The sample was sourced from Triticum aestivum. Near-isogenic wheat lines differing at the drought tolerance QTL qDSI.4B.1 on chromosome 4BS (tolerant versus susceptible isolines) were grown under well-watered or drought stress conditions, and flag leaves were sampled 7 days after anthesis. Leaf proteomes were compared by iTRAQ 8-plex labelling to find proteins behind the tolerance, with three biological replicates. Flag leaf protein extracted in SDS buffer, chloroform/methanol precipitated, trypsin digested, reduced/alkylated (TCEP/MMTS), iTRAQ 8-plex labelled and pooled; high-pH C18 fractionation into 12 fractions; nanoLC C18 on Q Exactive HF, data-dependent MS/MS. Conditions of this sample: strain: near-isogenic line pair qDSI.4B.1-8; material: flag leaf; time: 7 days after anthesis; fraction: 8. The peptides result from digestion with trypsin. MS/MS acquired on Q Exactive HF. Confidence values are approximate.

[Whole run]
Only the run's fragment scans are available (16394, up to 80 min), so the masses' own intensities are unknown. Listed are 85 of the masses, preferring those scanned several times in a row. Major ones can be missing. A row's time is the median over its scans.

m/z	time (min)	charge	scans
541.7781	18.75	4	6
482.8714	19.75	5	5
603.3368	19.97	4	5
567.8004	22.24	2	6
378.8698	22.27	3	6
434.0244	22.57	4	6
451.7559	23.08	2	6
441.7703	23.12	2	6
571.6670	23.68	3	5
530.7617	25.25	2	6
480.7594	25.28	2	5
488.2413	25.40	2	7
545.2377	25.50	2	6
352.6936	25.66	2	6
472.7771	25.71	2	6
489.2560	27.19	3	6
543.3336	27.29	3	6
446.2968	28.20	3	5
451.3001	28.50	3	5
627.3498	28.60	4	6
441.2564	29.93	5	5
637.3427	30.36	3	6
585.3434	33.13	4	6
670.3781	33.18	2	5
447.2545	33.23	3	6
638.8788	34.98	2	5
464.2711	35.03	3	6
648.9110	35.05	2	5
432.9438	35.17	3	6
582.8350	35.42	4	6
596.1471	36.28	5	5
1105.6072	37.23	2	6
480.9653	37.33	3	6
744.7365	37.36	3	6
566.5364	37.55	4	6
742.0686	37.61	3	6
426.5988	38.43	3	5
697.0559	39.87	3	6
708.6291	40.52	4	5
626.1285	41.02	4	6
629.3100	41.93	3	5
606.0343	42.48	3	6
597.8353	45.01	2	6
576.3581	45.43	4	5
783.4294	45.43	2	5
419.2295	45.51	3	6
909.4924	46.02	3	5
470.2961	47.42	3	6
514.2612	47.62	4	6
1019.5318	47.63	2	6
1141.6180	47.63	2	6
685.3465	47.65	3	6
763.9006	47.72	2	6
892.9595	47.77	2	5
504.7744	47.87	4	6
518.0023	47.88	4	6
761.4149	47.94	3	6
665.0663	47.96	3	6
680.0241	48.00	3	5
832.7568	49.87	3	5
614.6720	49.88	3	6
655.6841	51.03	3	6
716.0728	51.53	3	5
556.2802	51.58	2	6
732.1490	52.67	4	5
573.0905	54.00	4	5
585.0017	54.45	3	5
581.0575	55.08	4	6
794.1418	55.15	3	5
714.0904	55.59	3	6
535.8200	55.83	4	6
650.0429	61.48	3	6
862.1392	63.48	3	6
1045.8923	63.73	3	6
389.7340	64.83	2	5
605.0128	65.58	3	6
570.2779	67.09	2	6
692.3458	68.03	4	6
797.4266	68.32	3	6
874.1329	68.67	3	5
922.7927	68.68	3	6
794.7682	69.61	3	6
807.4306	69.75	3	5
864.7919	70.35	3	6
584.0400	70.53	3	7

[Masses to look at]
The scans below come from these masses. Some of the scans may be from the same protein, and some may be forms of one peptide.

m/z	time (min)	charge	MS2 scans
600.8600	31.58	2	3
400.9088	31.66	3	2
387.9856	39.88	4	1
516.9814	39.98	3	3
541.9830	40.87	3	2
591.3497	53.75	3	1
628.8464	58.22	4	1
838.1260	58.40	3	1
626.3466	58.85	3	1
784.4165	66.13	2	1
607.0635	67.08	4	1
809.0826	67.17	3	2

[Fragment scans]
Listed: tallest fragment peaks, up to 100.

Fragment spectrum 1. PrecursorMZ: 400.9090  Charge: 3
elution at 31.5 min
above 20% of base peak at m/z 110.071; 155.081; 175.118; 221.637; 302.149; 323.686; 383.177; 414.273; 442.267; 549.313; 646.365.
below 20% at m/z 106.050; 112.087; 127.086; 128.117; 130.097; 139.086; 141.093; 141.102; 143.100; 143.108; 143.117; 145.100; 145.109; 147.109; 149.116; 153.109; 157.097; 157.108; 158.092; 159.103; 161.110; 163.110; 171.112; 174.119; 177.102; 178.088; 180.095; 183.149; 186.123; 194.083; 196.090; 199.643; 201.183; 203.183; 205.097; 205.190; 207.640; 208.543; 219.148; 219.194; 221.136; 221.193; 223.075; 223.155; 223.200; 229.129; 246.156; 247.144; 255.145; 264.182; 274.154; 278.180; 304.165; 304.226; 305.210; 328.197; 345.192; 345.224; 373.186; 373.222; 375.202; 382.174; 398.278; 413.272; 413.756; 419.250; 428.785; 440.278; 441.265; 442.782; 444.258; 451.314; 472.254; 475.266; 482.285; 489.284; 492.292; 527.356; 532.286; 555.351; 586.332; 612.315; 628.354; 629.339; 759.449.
What each peak is: 110.07 (H immonium); 112.09 (R-NH3 immonium); 127.09 (int(PG-CO)); 143.12 (int(VA-CO)); 155.08 (int(PG)); 157.11 (y1-H2O); 158.09 (y1-NH3); 171.11 (int(VA)); 175.12 (y1); 177.10 (int(GF-CO)); 205.10 (int(GF)); 219.15 (int(FV-CO)); 221.64 (b1(2+)); 229.13 (y2-NH3); 246.16 (y2); 247.14 (int(FV)); 278.18 (b2(2+)); 302.15 (int(PGF)); 304.17 (int(GFV)); 305.21 (whole tag); 323.69 (y6(2+)); 328.20 (y3-NH3); 345.22 (y3); 375.20 (int(GFVA)); 414.27 (a1); 442.27 (b1); 472.25 (int(PGFVA)); 475.27 (y4-NH3); 492.29 (y4); 527.36 (a2); 532.29 (y5-NH3); 549.31 (y5); 555.35 (b2); 629.34 (y6-NH3); 646.37 (y6); 759.45 (y7)
Interpretation: (itraq8)-HLPGFVAR (0.99)
Source protein: a variant or close relative of Glutaredoxin-dependent peroxiredoxin (LOC123136781, A0A3B6PKF7)

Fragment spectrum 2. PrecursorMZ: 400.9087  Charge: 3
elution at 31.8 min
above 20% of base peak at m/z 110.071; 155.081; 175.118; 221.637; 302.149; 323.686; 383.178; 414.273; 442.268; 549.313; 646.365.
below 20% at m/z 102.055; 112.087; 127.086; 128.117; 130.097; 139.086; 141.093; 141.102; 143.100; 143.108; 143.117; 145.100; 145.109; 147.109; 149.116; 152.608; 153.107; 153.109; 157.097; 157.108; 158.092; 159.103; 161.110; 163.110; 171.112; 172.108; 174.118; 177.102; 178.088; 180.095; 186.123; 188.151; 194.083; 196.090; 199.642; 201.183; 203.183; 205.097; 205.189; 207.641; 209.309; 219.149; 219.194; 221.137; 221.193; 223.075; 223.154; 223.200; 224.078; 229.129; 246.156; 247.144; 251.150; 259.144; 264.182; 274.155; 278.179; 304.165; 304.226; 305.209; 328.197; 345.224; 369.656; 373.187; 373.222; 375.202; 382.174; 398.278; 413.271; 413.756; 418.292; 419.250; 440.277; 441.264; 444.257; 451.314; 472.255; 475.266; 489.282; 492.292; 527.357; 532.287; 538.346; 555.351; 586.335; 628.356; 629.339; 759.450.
Same precursor as scan 1 and at about the same time. Shared peaks include that scan's y1, y2, y3, y4, y5, y6, y6(2+) and y7.
What each peak is: 110.07 (H immonium); 112.09 (R-NH3 immonium); 127.09 (int(PG-CO)); 143.12 (int(VA-CO)); 155.08 (int(PG)); 157.11 (y1-H2O); 158.09 (y1-NH3); 171.11 (int(VA)); 175.12 (y1); 177.10 (int(GF-CO)); 205.10 (int(GF)); 219.15 (int(FV-CO)); 221.64 (b1(2+)); 229.13 (y2-NH3); 246.16 (y2); 247.14 (int(FV)); 278.18 (b2(2+)); 302.15 (int(PGF)); 304.17 (int(GFV)); 323.69 (y6(2+)); 328.20 (y3-NH3); 345.22 (y3); 375.20 (int(GFVA)); 414.27 (a1); 442.27 (b1); 472.26 (int(PGFVA)); 475.27 (y4-NH3); 492.29 (y4); 527.36 (a2); 532.29 (y5-NH3); 549.31 (y5); 555.35 (b2); 629.34 (y6-NH3); 646.37 (y6); 759.45 (y7)
Interpretation: (itraq8)-HLPGFVAR (0.99)
Source protein: a variant or close relative of Glutaredoxin-dependent peroxiredoxin (LOC123136781, A0A3B6PKF7)

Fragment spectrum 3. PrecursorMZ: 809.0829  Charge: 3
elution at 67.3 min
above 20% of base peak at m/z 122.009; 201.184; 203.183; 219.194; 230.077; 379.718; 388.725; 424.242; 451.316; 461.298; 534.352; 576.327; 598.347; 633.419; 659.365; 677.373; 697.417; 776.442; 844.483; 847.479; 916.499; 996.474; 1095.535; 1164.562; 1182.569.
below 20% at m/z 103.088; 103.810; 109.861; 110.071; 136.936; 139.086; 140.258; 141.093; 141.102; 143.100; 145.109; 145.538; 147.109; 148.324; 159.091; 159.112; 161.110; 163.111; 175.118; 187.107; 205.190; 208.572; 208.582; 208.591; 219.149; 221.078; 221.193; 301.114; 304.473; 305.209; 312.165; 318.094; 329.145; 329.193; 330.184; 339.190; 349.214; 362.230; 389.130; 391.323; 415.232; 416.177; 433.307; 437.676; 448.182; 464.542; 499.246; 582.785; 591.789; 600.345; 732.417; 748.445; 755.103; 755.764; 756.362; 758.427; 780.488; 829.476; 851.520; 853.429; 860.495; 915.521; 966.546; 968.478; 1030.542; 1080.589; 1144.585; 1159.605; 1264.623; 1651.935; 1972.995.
What each peak is: 159.11 (int(VS-CO)); 187.11 (int(VS)); 230.08 (int(ND)); 301.11 (int(NDA)); 305.21 (whole tag); 329.15 (int(VND)); 349.21 (y3(2+)); 362.23 (b1); 416.18 (int(SVND)); 433.31 (a2); 448.18 (int(NDAF)); 451.32 (y1); 461.30 (b2); 534.35 (y2-CH4SO); 576.33 (b3); 598.35 (y2); 633.42 (y3-CH4SO); 659.37 (b4-H2O); 677.37 (b4); 697.42 (y3); 748.45 (a5); 758.43 (b5-H2O); 776.44 (b5); 780.49 (y4-CH4SO); 829.48 (b6-H2O); 844.48 (y4); 847.48 (b6); 851.52 (y5-CH4SO); 915.52 (y5); 966.55 (y6-CH4SO); 968.48 (a7); 996.47 (b7); 1030.54 (y6); 1080.59 (y7-CH4SO); 1095.54 (b8); 1144.59 (y7); 1164.56 (b9-H2O); 1182.57 (b9)
Interpretation: (itraq8)-GVDTVAC(mmts)VSVNDAFVM(ox)K(itraq8) (0.99)
Source protein: Glutaredoxin-dependent peroxiredoxin (LOC123136781, A0A3B6PKF7)

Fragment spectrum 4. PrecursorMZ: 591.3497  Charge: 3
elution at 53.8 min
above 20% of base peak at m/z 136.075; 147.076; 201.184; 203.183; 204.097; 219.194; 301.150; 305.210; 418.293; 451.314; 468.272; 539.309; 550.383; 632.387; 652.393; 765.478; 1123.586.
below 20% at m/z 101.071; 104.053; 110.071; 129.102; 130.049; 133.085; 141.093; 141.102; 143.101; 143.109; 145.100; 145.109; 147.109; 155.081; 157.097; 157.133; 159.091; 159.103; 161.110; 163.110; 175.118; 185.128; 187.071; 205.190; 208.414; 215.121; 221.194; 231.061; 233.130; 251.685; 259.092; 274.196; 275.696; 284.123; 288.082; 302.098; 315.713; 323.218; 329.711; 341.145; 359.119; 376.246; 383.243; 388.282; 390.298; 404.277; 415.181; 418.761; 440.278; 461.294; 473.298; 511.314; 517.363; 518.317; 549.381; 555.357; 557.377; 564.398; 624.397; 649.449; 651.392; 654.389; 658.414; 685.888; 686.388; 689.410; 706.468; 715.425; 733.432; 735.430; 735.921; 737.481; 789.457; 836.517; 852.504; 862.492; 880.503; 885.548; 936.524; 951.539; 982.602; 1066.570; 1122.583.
What each peak is: 136.08 (Y immonium); 275.70 (y2(2+)); 288.08 (int(DDG)); 302.10 (int(ADD)); 305.21 (whole tag); 359.12 (int(ADDG)); 415.18 (int(LADD)); 440.28 (a1); 451.31 (y1); 468.27 (b1); 511.31 (a2); 539.31 (b2); 550.38 (y2); 624.40 (a3); 649.45 (y3); 652.39 (b3); 706.47 (y4); 737.48 (a4); 765.48 (b4); 836.52 (b5); 936.52 (y6); 951.54 (b6); 1066.57 (b7); 1123.59 (b8)
Interpretation: (itraq8)-YALLADDGVVK(itraq8) (0.99)
Source protein: Glutaredoxin-dependent peroxiredoxin (LOC123136781, A0A3B6PKF7)

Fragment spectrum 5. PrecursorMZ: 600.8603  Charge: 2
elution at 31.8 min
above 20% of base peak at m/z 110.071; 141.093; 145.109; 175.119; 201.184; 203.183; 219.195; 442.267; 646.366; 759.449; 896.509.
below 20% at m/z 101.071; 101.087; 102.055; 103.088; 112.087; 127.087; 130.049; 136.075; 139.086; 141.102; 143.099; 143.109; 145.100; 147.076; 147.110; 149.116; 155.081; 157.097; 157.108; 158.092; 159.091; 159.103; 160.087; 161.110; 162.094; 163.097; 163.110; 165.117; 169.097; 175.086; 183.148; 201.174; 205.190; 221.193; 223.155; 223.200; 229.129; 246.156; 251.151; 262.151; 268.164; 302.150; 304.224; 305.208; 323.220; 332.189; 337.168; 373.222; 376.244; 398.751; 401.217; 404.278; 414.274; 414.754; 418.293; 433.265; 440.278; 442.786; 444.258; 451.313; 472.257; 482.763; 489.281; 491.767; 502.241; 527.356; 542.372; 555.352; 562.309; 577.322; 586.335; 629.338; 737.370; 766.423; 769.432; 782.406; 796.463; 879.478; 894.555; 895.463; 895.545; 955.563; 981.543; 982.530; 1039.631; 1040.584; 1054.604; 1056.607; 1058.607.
The same neutral mass as scan 1, at another charge and at about the same time. Recurring here: that scan's b1, b2, y1, y2, y6 and y7.
What each peak is: 110.07 (H immonium); 112.09 (R-NH3 immonium); 157.11 (y1-H2O); 158.09 (y1-NH3); 175.12 (y1); 229.13 (y2-NH3); 246.16 (y2); 268.16 (int(LPG)); 302.15 (int(PGF)); 401.22 (int(PGFV)); 414.27 (a1); 442.27 (b1); 472.26 (int(PGFVA)); 527.36 (a2); 555.35 (b2); 629.34 (y6-NH3); 646.37 (y6); 759.45 (y7); 955.56 (b6)
Interpretation: (itraq8)-HLPGFVAR (0.75)
Source protein: a variant or close relative of Glutaredoxin-dependent peroxiredoxin (LOC123136781, A0A3B6PKF7), if the peptide is right

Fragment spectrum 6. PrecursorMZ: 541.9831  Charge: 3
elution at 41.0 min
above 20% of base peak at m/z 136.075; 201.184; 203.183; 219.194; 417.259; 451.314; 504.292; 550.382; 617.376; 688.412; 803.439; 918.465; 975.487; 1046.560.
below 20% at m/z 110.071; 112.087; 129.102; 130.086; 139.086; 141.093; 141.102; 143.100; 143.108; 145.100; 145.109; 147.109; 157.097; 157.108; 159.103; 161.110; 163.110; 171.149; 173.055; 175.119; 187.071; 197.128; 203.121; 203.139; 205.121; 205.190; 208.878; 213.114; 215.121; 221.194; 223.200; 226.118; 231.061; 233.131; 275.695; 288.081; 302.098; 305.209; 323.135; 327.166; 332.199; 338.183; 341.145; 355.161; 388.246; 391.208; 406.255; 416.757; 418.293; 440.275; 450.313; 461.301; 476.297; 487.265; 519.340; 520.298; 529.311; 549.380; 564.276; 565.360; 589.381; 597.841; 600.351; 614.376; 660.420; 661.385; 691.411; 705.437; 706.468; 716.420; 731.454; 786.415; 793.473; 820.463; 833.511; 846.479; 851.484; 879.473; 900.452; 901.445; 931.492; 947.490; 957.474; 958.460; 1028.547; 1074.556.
Relative to scan 4, the neutral mass is about 148.10 Da lighter. The peaks in common include that scan's y1, y2, y2(2+) and y4. Shifted by that mass: that scan's b2 to 391.21 (b3 here), b3 to 504.29 (b4 here), b4 to 617.38 (b5 here), b5 to 688.41 (b6 here), b6 to 803.44 (b7 here).
What each peak is: 112.09 (R-NH3 immonium); 129.10 (int(GV-CO)); 136.08 (Y immonium); 157.10 (int(GV)); 173.06 (int(DG)); 187.07 (int(AD)); 231.06 (int(DD)); 275.70 (y2(2+)); 288.08 (int(DDG)); 302.10 (int(ADD)); 391.21 (b3); 451.31 (y1); 476.30 (a4); 487.27 (b4-NH3); 504.29 (b4); 550.38 (y2); 589.38 (a5); 600.35 (b5-NH3); 617.38 (b5); 660.42 (a6); 688.41 (b6); 706.47 (y4); 786.42 (b7-NH3); 803.44 (b7); 900.45 (b8-H2O); 901.45 (b8-NH3); 918.47 (b8); 947.49 (a9); 957.47 (b9-H2O); 958.46 (b9-NH3); 975.49 (b9); 1046.56 (a10); 1074.56 (b10)
Interpretation: RYALLADDGVVK(itraq8) (0.99)
Source protein: Glutaredoxin-dependent peroxiredoxin (LOC123136781, A0A3B6PKF7)

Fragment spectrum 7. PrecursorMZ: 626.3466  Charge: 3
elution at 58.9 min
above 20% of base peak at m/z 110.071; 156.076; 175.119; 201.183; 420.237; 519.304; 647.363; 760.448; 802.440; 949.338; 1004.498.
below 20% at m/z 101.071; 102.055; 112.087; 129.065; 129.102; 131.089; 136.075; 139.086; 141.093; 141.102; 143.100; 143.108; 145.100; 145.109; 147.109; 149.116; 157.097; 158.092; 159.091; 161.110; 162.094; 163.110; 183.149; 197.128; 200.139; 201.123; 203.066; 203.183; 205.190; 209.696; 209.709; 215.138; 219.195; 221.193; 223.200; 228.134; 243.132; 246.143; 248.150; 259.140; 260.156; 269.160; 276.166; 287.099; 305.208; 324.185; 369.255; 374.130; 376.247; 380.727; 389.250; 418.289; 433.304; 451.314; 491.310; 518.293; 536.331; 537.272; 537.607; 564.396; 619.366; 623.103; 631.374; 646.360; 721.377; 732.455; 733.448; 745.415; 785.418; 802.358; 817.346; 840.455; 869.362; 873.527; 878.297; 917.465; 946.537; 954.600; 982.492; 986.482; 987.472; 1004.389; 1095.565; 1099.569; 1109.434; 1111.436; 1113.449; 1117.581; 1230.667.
What each peak is: 101.07 (Q immonium); 102.06 (E immonium); 112.09 (R-NH3 immonium); 158.09 (y1-NH3); 175.12 (y1); 197.13 (int(LT-H2O)); 200.14 (int(VQ-CO)); 201.12 (int(LS)); 203.07 (int(SD)); 215.14 (int(LT)); 228.13 (int(VQ)); 243.13 (int(IE)); 259.14 (y2-NH3); 276.17 (y2); 287.10 (int(DGN)); 374.13 (int(SDGN)); 389.25 (y3); 420.24 (b1); 491.31 (a2); 518.29 (y4); 519.30 (b2); 619.37 (a3); 631.37 (y5); 647.36 (b3); 732.46 (a4); 745.42 (y6); 760.45 (b4); 785.42 (y7-NH3); 802.44 (y7); 873.53 (b5); 917.47 (y8); 986.48 (y9-H2O); 987.47 (y9-NH3); 1004.50 (y9); 1099.57 (y10-H2O); 1117.58 (y10); 1230.67 (y11)
Interpretation: (itraq8)-DVQLLSDGNIELTR (0.50); (itraq8)-DVQLLSDGNLELTR (0.50)
Source protein: Glutaredoxin-dependent peroxiredoxin (LOC123136781, A0A3B6PKF7)

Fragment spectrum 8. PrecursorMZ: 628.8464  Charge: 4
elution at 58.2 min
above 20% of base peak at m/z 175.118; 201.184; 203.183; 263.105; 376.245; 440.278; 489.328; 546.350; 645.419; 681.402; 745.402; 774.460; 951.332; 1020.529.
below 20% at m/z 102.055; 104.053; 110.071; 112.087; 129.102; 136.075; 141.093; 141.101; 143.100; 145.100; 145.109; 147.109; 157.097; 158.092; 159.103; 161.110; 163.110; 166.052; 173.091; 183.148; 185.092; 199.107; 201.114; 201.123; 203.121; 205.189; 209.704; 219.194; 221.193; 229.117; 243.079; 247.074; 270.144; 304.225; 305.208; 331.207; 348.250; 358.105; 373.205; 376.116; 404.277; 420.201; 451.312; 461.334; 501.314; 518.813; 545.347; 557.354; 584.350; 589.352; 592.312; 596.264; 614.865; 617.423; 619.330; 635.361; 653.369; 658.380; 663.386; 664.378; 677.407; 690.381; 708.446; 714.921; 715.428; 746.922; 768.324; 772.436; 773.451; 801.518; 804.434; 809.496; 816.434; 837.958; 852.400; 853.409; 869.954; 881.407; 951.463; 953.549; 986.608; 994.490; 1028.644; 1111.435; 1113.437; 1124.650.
What each peak is: 102.06 (E immonium); 104.05 (M immonium); 112.09 (R-NH3 immonium); 158.09 (y1-NH3); 175.12 (y1); 331.21 (y3); 348.25 (a1); 358.11 (int(EMD-H2O)); 373.21 (y7(2+)); 376.12 (int(EMD)); 376.25 (b1); 461.33 (a2); 489.33 (b2); 501.31 (y5); 546.35 (b3); 557.35 (y8-CH4SO(2+)); 584.35 (y6-CH4SO); 589.35 (y8(2+)); 617.42 (a4); 635.36 (int(SDK(itraq8))); 645.42 (b4); 658.38 (y10-CH4SO(2+)); 681.40 (y7-CH4SO); 690.38 (y10(2+)); 714.92 (y11-CH4SO(2+)); 715.43 (y11-CH4SO(2+)+i); 745.40 (y7); 746.92 (y11(2+)); 772.44 (y12-CH4SO(2+)); 774.46 (b5); 804.43 (y12(2+)); 837.96 (y13-CH4SO(2+)); 869.95 (y13(2+)); 1020.53 (b7)
Interpretation: (itraq8)-ALGVEMDLSDK(itraq8)PM(ox)GLGVR (0.99)
Source protein: Glutaredoxin-dependent peroxiredoxin (LOC123136781, A0A3B6PKF7)

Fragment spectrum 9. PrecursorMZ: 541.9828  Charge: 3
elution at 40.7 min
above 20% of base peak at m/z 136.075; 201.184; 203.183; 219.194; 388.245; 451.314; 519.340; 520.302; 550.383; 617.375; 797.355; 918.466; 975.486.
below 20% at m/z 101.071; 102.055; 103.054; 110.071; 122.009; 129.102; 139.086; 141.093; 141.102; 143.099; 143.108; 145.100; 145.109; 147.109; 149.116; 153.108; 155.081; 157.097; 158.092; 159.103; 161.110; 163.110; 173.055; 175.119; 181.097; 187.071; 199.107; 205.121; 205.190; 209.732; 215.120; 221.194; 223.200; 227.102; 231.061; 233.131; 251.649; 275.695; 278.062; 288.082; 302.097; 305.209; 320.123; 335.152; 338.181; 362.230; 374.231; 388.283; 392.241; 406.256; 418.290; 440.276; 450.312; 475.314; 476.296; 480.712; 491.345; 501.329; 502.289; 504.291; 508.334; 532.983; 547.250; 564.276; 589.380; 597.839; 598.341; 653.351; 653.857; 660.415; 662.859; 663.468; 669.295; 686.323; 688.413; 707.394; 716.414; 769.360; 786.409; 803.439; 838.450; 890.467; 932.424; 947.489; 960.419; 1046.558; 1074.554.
Same precursor as scan 6 and at about the same time. Shared peaks include scan 6's b6, b7, b8, b9, b10, y1, y2 and y2(2+).
What each peak is: 136.08 (Y immonium); 275.70 (y2(2+)); 288.08 (int(DDG)); 302.10 (int(ADD)); 305.21 (whole tag); 451.31 (y1); 476.30 (a4); 504.29 (b4); 550.38 (y2); 589.38 (a5); 617.38 (b5); 660.42 (a6); 688.41 (b6); 786.41 (b7-NH3); 803.44 (b7); 890.47 (a8); 918.47 (b8); 947.49 (a9); 975.49 (b9); 1046.56 (a10); 1074.55 (b10)
Interpretation: RYALLADDGVVK(itraq8) (0.99)
Source protein: Glutaredoxin-dependent peroxiredoxin (LOC123136781, A0A3B6PKF7)

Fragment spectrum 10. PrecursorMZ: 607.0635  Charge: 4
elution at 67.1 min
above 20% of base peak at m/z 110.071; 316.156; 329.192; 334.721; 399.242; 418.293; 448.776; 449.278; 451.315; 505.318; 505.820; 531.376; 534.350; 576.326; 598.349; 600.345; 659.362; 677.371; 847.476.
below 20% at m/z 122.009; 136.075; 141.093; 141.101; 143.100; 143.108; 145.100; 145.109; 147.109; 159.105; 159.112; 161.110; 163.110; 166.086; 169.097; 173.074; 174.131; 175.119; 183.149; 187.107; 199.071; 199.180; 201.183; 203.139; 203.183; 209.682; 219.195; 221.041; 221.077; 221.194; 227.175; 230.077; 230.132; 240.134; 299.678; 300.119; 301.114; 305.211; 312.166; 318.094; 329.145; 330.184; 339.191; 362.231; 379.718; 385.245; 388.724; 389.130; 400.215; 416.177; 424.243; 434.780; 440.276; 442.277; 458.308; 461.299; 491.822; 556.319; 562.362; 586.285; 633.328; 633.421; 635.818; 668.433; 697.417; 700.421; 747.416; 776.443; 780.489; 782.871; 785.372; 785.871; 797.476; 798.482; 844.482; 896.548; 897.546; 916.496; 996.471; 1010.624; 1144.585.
Same neutral mass as scan 3, at another charge and at about the same time. Shared peaks include that scan's b5, b6, b7, y1, y2, y3, y4 and y7.
What each peak is: 299.68 (y2(2+)); 301.11 (int(NDA)); 305.21 (whole tag); 329.15 (int(VND)); 362.23 (b1); 400.22 (int(VSVN)); 416.18 (int(SVND)); 451.32 (y1); 461.30 (b2); 534.35 (y2-CH4SO); 576.33 (b3); 598.35 (y2); 633.42 (y3-CH4SO); 659.36 (b4-H2O); 677.37 (b4); 697.42 (y3); 776.44 (b5); 780.49 (y4-CH4SO); 844.48 (y4); 847.48 (b6); 996.47 (b7); 1144.59 (y7)
Interpretation: (itraq8)-GVDTVAC(mmts)VSVNDAFVM(ox)K(itraq8) (0.99)
Source protein: Glutaredoxin-dependent peroxiredoxin (LOC123136781, A0A3B6PKF7)

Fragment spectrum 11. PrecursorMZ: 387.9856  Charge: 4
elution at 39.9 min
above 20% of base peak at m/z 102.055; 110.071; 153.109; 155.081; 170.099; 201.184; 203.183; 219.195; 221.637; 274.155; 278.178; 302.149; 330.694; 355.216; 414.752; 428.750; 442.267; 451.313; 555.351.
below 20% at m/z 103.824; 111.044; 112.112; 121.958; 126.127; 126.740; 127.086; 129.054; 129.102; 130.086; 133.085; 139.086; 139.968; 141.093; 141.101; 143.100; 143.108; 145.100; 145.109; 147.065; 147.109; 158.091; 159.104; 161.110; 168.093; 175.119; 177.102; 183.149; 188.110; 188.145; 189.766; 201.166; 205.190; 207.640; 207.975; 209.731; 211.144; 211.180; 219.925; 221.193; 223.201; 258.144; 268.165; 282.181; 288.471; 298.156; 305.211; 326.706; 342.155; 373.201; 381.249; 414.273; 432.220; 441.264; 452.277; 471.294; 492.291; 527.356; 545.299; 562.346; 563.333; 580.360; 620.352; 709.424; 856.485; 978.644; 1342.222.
What each peak is: 102.06 (E immonium); 110.07 (H immonium); 221.64 (b1(2+)); 268.17 (int(LPG)); 278.18 (b2(2+)); 302.15 (int(PGF)); 305.21 (whole tag); 326.71 (b3(2+)); 355.22 (b4(2+)); 414.27 (a1); 428.75 (b5(2+)); 442.27 (b1); 451.31 (y1); 527.36 (a2); 555.35 (b2); 562.35 (y2-H2O); 563.33 (y2-NH3); 580.36 (y2); 709.42 (b4); 856.49 (b5)
Interpretation: (itraq8)-HLPGFIEK(itraq8) (0.90)
Source protein: Glutaredoxin-dependent peroxiredoxin (LOC123136781, A0A3B6PKF7)

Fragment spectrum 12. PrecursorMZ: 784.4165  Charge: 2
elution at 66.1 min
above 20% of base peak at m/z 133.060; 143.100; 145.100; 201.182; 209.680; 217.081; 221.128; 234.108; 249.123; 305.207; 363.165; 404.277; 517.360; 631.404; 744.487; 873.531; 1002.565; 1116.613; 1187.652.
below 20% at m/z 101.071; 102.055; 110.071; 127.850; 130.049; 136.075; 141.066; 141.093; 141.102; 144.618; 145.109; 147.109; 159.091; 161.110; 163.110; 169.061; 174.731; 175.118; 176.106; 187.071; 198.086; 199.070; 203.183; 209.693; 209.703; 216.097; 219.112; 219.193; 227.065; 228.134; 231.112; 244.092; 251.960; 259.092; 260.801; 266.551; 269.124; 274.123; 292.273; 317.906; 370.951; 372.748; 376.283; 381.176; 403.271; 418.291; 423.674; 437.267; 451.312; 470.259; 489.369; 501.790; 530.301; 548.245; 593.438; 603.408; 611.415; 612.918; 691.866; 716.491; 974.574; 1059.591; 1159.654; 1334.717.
What each peak is: 102.06 (E immonium); 133.06 (y1); 169.06 (int(EG-H2O)); 187.07 (int(EG)); 216.10 (y2-H2O); 217.08 (y2-NH3); 219.11 (int(AF)); 221.13 (int(FT-CO)); 228.13 (int(LN)); 231.11 (int(FT-H2O)); 234.11 (y2); 244.09 (int(EGG)); 249.12 (int(FT)); 259.09 (int(EE)); 363.17 (y3-H2O); 376.28 (a1); 381.18 (y3); 404.28 (b1); 470.26 (int(LNLE)); 489.37 (a2); 517.36 (b2); 548.25 (y6-H2O); 603.41 (a3); 631.40 (b3); 716.49 (a4); 744.49 (b4); 873.53 (b5); 974.57 (a6); 1002.57 (b6); 1059.59 (b7); 1116.61 (b8); 1159.65 (a9); 1187.65 (b9); 1334.72 (b10)
Interpretation: (itraq8)-VLNLEEGGAFTN (0.99)
Source protein: a variant or close relative of Glutaredoxin-dependent peroxiredoxin (LOC123136781, A0A3B6PKF7)

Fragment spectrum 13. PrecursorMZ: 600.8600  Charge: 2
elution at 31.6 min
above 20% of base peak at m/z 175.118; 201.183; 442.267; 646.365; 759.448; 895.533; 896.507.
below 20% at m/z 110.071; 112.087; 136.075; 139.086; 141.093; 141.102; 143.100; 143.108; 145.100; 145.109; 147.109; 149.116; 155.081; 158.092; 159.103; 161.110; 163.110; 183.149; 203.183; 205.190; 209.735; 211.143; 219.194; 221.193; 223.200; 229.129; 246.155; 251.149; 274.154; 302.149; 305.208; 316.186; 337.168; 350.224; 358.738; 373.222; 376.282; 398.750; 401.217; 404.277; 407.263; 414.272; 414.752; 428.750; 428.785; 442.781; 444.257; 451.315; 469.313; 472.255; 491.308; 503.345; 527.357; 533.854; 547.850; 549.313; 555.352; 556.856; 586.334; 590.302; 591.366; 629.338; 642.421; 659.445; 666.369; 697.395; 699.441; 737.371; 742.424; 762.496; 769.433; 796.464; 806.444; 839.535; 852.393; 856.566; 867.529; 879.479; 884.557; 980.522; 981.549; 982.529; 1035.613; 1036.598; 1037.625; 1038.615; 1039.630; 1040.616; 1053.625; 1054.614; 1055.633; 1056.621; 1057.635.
Same neutral mass as scan 1, in a different charge state and at about the same time. Recurring here: scan 1's b1, b2, y1, y2, y5, y6 and y7.
What each peak is: 110.07 (H immonium); 112.09 (R-NH3 immonium); 158.09 (y1-NH3); 175.12 (y1); 229.13 (y2-NH3); 246.16 (y2); 302.15 (int(PGF)); 401.22 (int(PGFV)); 414.27 (a1); 428.75 (b5(2+)); 442.27 (b1); 472.26 (int(PGFVA)); 527.36 (a2); 549.31 (y5); 555.35 (b2); 629.34 (y6-NH3); 646.37 (y6); 742.42 (y7-NH3); 759.45 (y7)
Interpretation: (itraq8)-HLPGFVAR (0.95)
Source protein: a variant or close relative of Glutaredoxin-dependent peroxiredoxin (LOC123136781, A0A3B6PKF7)

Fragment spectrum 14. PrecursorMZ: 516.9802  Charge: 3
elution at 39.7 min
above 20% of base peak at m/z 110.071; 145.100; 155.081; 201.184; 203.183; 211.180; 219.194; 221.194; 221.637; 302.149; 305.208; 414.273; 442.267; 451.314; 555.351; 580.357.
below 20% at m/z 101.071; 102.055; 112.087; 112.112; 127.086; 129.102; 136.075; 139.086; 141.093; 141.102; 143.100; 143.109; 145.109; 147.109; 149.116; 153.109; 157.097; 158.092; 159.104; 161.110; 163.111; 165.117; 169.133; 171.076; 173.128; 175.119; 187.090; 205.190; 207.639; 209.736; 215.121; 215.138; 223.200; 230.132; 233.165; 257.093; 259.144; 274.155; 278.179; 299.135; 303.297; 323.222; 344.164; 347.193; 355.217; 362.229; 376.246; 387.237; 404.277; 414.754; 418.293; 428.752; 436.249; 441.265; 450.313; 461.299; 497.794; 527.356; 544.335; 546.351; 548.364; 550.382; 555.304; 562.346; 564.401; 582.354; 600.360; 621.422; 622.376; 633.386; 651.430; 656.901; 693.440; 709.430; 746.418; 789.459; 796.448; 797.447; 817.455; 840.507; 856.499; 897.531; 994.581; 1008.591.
Same neutral mass as scan 11, in a different charge state and at about the same time. The peaks in common include scan 11's b2, b2(2+), b4, b4(2+), b5, b5(2+), y1 and y2.
What each peak is: 102.06 (E immonium); 110.07 (H immonium); 221.64 (b1(2+)); 278.18 (b2(2+)); 302.15 (int(PGF)); 305.21 (whole tag); 355.22 (b4(2+)); 414.27 (a1); 428.75 (b5(2+)); 442.27 (b1); 451.31 (y1); 497.79 (y6(2+)); 527.36 (a2); 555.35 (b2); 562.35 (y2-H2O); 580.36 (y2); 693.44 (y3); 709.43 (b4); 840.51 (y4); 856.50 (b5); 897.53 (y5); 994.58 (y6)
Interpretation: (itraq8)-HLPGFIEK(itraq8) (0.99)
Source protein: Glutaredoxin-dependent peroxiredoxin (LOC123136781, A0A3B6PKF7)

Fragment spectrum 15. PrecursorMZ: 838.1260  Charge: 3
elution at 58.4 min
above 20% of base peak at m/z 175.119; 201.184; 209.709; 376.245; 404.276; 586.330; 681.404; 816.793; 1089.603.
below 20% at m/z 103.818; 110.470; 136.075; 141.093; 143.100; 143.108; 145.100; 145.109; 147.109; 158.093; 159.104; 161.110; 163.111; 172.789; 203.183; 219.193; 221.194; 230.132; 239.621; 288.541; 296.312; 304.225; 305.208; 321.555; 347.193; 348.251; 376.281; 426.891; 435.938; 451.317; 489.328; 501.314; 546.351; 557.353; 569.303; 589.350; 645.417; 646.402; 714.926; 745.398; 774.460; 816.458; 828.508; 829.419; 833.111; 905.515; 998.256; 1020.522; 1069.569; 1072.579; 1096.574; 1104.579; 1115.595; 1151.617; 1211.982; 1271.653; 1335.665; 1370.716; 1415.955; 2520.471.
The same neutral mass as scan 8, at another charge and at about the same time. The peaks in common include scan 8's b3, b4, b5, b7, y1, y5, y7 and y8(2+).
What each peak is: 158.09 (y1-NH3); 175.12 (y1); 305.21 (whole tag); 348.25 (a1); 376.25 (b1); 489.33 (b2); 501.31 (y5); 546.35 (b3); 557.35 (y8-CH4SO(2+)); 589.35 (y8(2+)); 645.42 (b4); 745.40 (y7); 774.46 (b5); 816.79 (precursor-CH4SO(3+)); 905.52 (b6); 1020.52 (b7); 1115.60 (b8-H2O); 1335.67 (b10)
Interpretation: (itraq8)-ALGVEMDLSDK(itraq8)PM(ox)GLGVR (0.99)
Source protein: Glutaredoxin-dependent peroxiredoxin (LOC123136781, A0A3B6PKF7)
Likely co-fragmented peptide: (itraq8)-VLESLGADPSNIR [z=2] - 586.33 (y5); 646.40 (b3); 1089.60 (b8); 1271.65 (y12)

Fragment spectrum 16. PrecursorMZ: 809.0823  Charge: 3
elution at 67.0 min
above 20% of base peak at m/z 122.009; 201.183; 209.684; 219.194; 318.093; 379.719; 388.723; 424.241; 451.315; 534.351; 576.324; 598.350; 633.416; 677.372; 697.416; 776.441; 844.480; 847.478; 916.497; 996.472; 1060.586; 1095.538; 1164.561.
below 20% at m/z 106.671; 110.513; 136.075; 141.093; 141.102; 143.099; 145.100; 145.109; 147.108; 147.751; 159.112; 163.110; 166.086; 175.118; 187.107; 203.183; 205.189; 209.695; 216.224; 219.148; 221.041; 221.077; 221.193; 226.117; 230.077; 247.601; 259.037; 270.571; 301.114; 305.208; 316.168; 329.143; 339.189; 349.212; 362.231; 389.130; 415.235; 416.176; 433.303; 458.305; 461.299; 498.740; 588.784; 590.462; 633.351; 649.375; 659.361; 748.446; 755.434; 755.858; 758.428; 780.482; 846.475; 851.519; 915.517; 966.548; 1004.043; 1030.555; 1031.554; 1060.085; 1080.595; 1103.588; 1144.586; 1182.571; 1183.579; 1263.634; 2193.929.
Same neutral mass as scan 10, in a different charge state and at about the same time. Shared peaks include scan 10's b5, b6, b7, y1, y2, y3, y4 and y7.
What each peak is: 159.11 (int(VS-CO)); 187.11 (int(VS)); 221.04 (int(AC(mmts))); 230.08 (int(ND)); 301.11 (int(NDA)); 305.21 (whole tag); 329.14 (int(VND)); 349.21 (y3(2+)); 362.23 (b1); 416.18 (int(SVND)); 433.30 (a2); 451.32 (y1); 461.30 (b2); 534.35 (y2-CH4SO); 576.32 (b3); 598.35 (y2); 633.42 (y3-CH4SO); 649.38 (a4); 659.36 (b4-H2O); 677.37 (b4); 697.42 (y3); 748.45 (a5); 758.43 (b5-H2O); 776.44 (b5); 780.48 (y4-CH4SO); 844.48 (y4); 847.48 (b6); 851.52 (y5-CH4SO); 915.52 (y5); 966.55 (y6-CH4SO); 996.47 (b7); 1030.56 (y6); 1031.55 (y6+i); 1080.60 (y7-CH4SO); 1095.54 (b8); 1144.59 (y7); 1164.56 (b9-H2O); 1182.57 (b9); 1183.58 (b9+i); 1263.63 (b10-H2O)
Interpretation: (itraq8)-GVDTVAC(mmts)VSVNDAFVM(ox)K(itraq8) (0.99)
Source protein: Glutaredoxin-dependent peroxiredoxin (LOC123136781, A0A3B6PKF7)

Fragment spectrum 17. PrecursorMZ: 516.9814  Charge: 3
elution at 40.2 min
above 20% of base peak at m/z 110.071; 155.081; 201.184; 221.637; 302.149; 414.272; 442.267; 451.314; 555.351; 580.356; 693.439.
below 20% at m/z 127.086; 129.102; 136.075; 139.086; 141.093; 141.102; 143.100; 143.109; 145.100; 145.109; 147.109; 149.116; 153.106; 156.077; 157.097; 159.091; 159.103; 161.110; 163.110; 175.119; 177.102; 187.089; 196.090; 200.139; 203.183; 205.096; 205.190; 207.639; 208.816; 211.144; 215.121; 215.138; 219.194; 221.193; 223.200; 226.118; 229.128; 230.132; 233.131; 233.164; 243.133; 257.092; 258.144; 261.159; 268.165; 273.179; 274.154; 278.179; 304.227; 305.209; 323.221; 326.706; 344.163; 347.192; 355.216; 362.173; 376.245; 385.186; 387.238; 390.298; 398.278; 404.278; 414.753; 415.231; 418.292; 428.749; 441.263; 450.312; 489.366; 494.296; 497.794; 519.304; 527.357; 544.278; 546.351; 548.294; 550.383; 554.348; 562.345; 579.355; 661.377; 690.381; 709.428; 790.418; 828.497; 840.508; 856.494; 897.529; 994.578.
The same precursor as scan 14. Shared peaks include that scan's b5(2+), y1, y2, y3, y4, y5, y6 and y6(2+).
What each peak is: 110.07 (H immonium); 127.09 (int(PG-CO)); 155.08 (int(PG)); 177.10 (int(GF-CO)); 205.10 (int(GF)); 211.14 (int(LP)); 215.14 (int(IE-CO)); 221.64 (b1(2+)); 233.16 (int(FI-CO)); 243.13 (int(IE)); 261.16 (int(FI)); 268.17 (int(LPG)); 278.18 (b2(2+)); 302.15 (int(PGF)); 305.21 (whole tag); 326.71 (b3(2+)); 355.22 (b4(2+)); 414.27 (a1); 415.23 (int(LPGF)); 428.75 (b5(2+)); 442.27 (b1); 451.31 (y1); 497.79 (y6(2+)); 527.36 (a2); 555.35 (b2); 562.35 (y2-H2O); 580.36 (y2); 693.44 (y3); 709.43 (b4); 828.50 (a5); 840.51 (y4); 856.49 (b5); 897.53 (y5); 994.58 (y6)
Interpretation: (itraq8)-HLPGFIEK(itraq8) (0.99)
Source protein: Glutaredoxin-dependent peroxiredoxin (LOC123136781, A0A3B6PKF7)

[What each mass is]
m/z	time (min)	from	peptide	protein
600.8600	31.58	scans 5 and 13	(itraq8)-HLPGFVAR	a variant or close relative of Glutaredoxin-dependent peroxiredoxin (A0A3B6PKF7)
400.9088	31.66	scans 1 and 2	(itraq8)-HLPGFVAR	a variant or close relative of Glutaredoxin-dependent peroxiredoxin (A0A3B6PKF7)
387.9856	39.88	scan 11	(itraq8)-HLPGFIEK(itraq8)	Glutaredoxin-dependent peroxiredoxin (A0A3B6PKF7)
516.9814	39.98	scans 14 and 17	(itraq8)-HLPGFIEK(itraq8)	Glutaredoxin-dependent peroxiredoxin (A0A3B6PKF7)
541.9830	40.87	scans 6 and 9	RYALLADDGVVK(itraq8)	Glutaredoxin-dependent peroxiredoxin (A0A3B6PKF7)
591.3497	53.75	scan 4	(itraq8)-YALLADDGVVK(itraq8)	Glutaredoxin-dependent peroxiredoxin (A0A3B6PKF7)
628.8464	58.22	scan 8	(itraq8)-ALGVEMDLSDK(itraq8)PM(ox)GLGVR	Glutaredoxin-dependent peroxiredoxin (A0A3B6PKF7)
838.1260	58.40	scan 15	(itraq8)-ALGVEMDLSDK(itraq8)PM(ox)GLGVR	Glutaredoxin-dependent peroxiredoxin (A0A3B6PKF7)
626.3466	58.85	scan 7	(itraq8)-DVQLLSDGNIELTR (I or L uncertain)	Glutaredoxin-dependent peroxiredoxin (A0A3B6PKF7)
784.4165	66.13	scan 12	(itraq8)-VLNLEEGGAFTN	a variant or close relative of Glutaredoxin-dependent peroxiredoxin (A0A3B6PKF7)
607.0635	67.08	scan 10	(itraq8)-GVDTVAC(mmts)VSVNDAFVM(ox)K(itraq8)	Glutaredoxin-dependent peroxiredoxin (A0A3B6PKF7)
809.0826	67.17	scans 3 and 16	(itraq8)-GVDTVAC(mmts)VSVNDAFVM(ox)K(itraq8)	Glutaredoxin-dependent peroxiredoxin (A0A3B6PKF7)

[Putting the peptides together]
- Scans 1, 2, 3, 4, 6, 7, 8, 9, 10, 11, 12, 13, 14, 15, 16 and 17: 8 peptides of Glutaredoxin-dependent peroxiredoxin (LOC123136781, A0A3B6PKF7) or of its close relatives. Scan 5 may belong here too.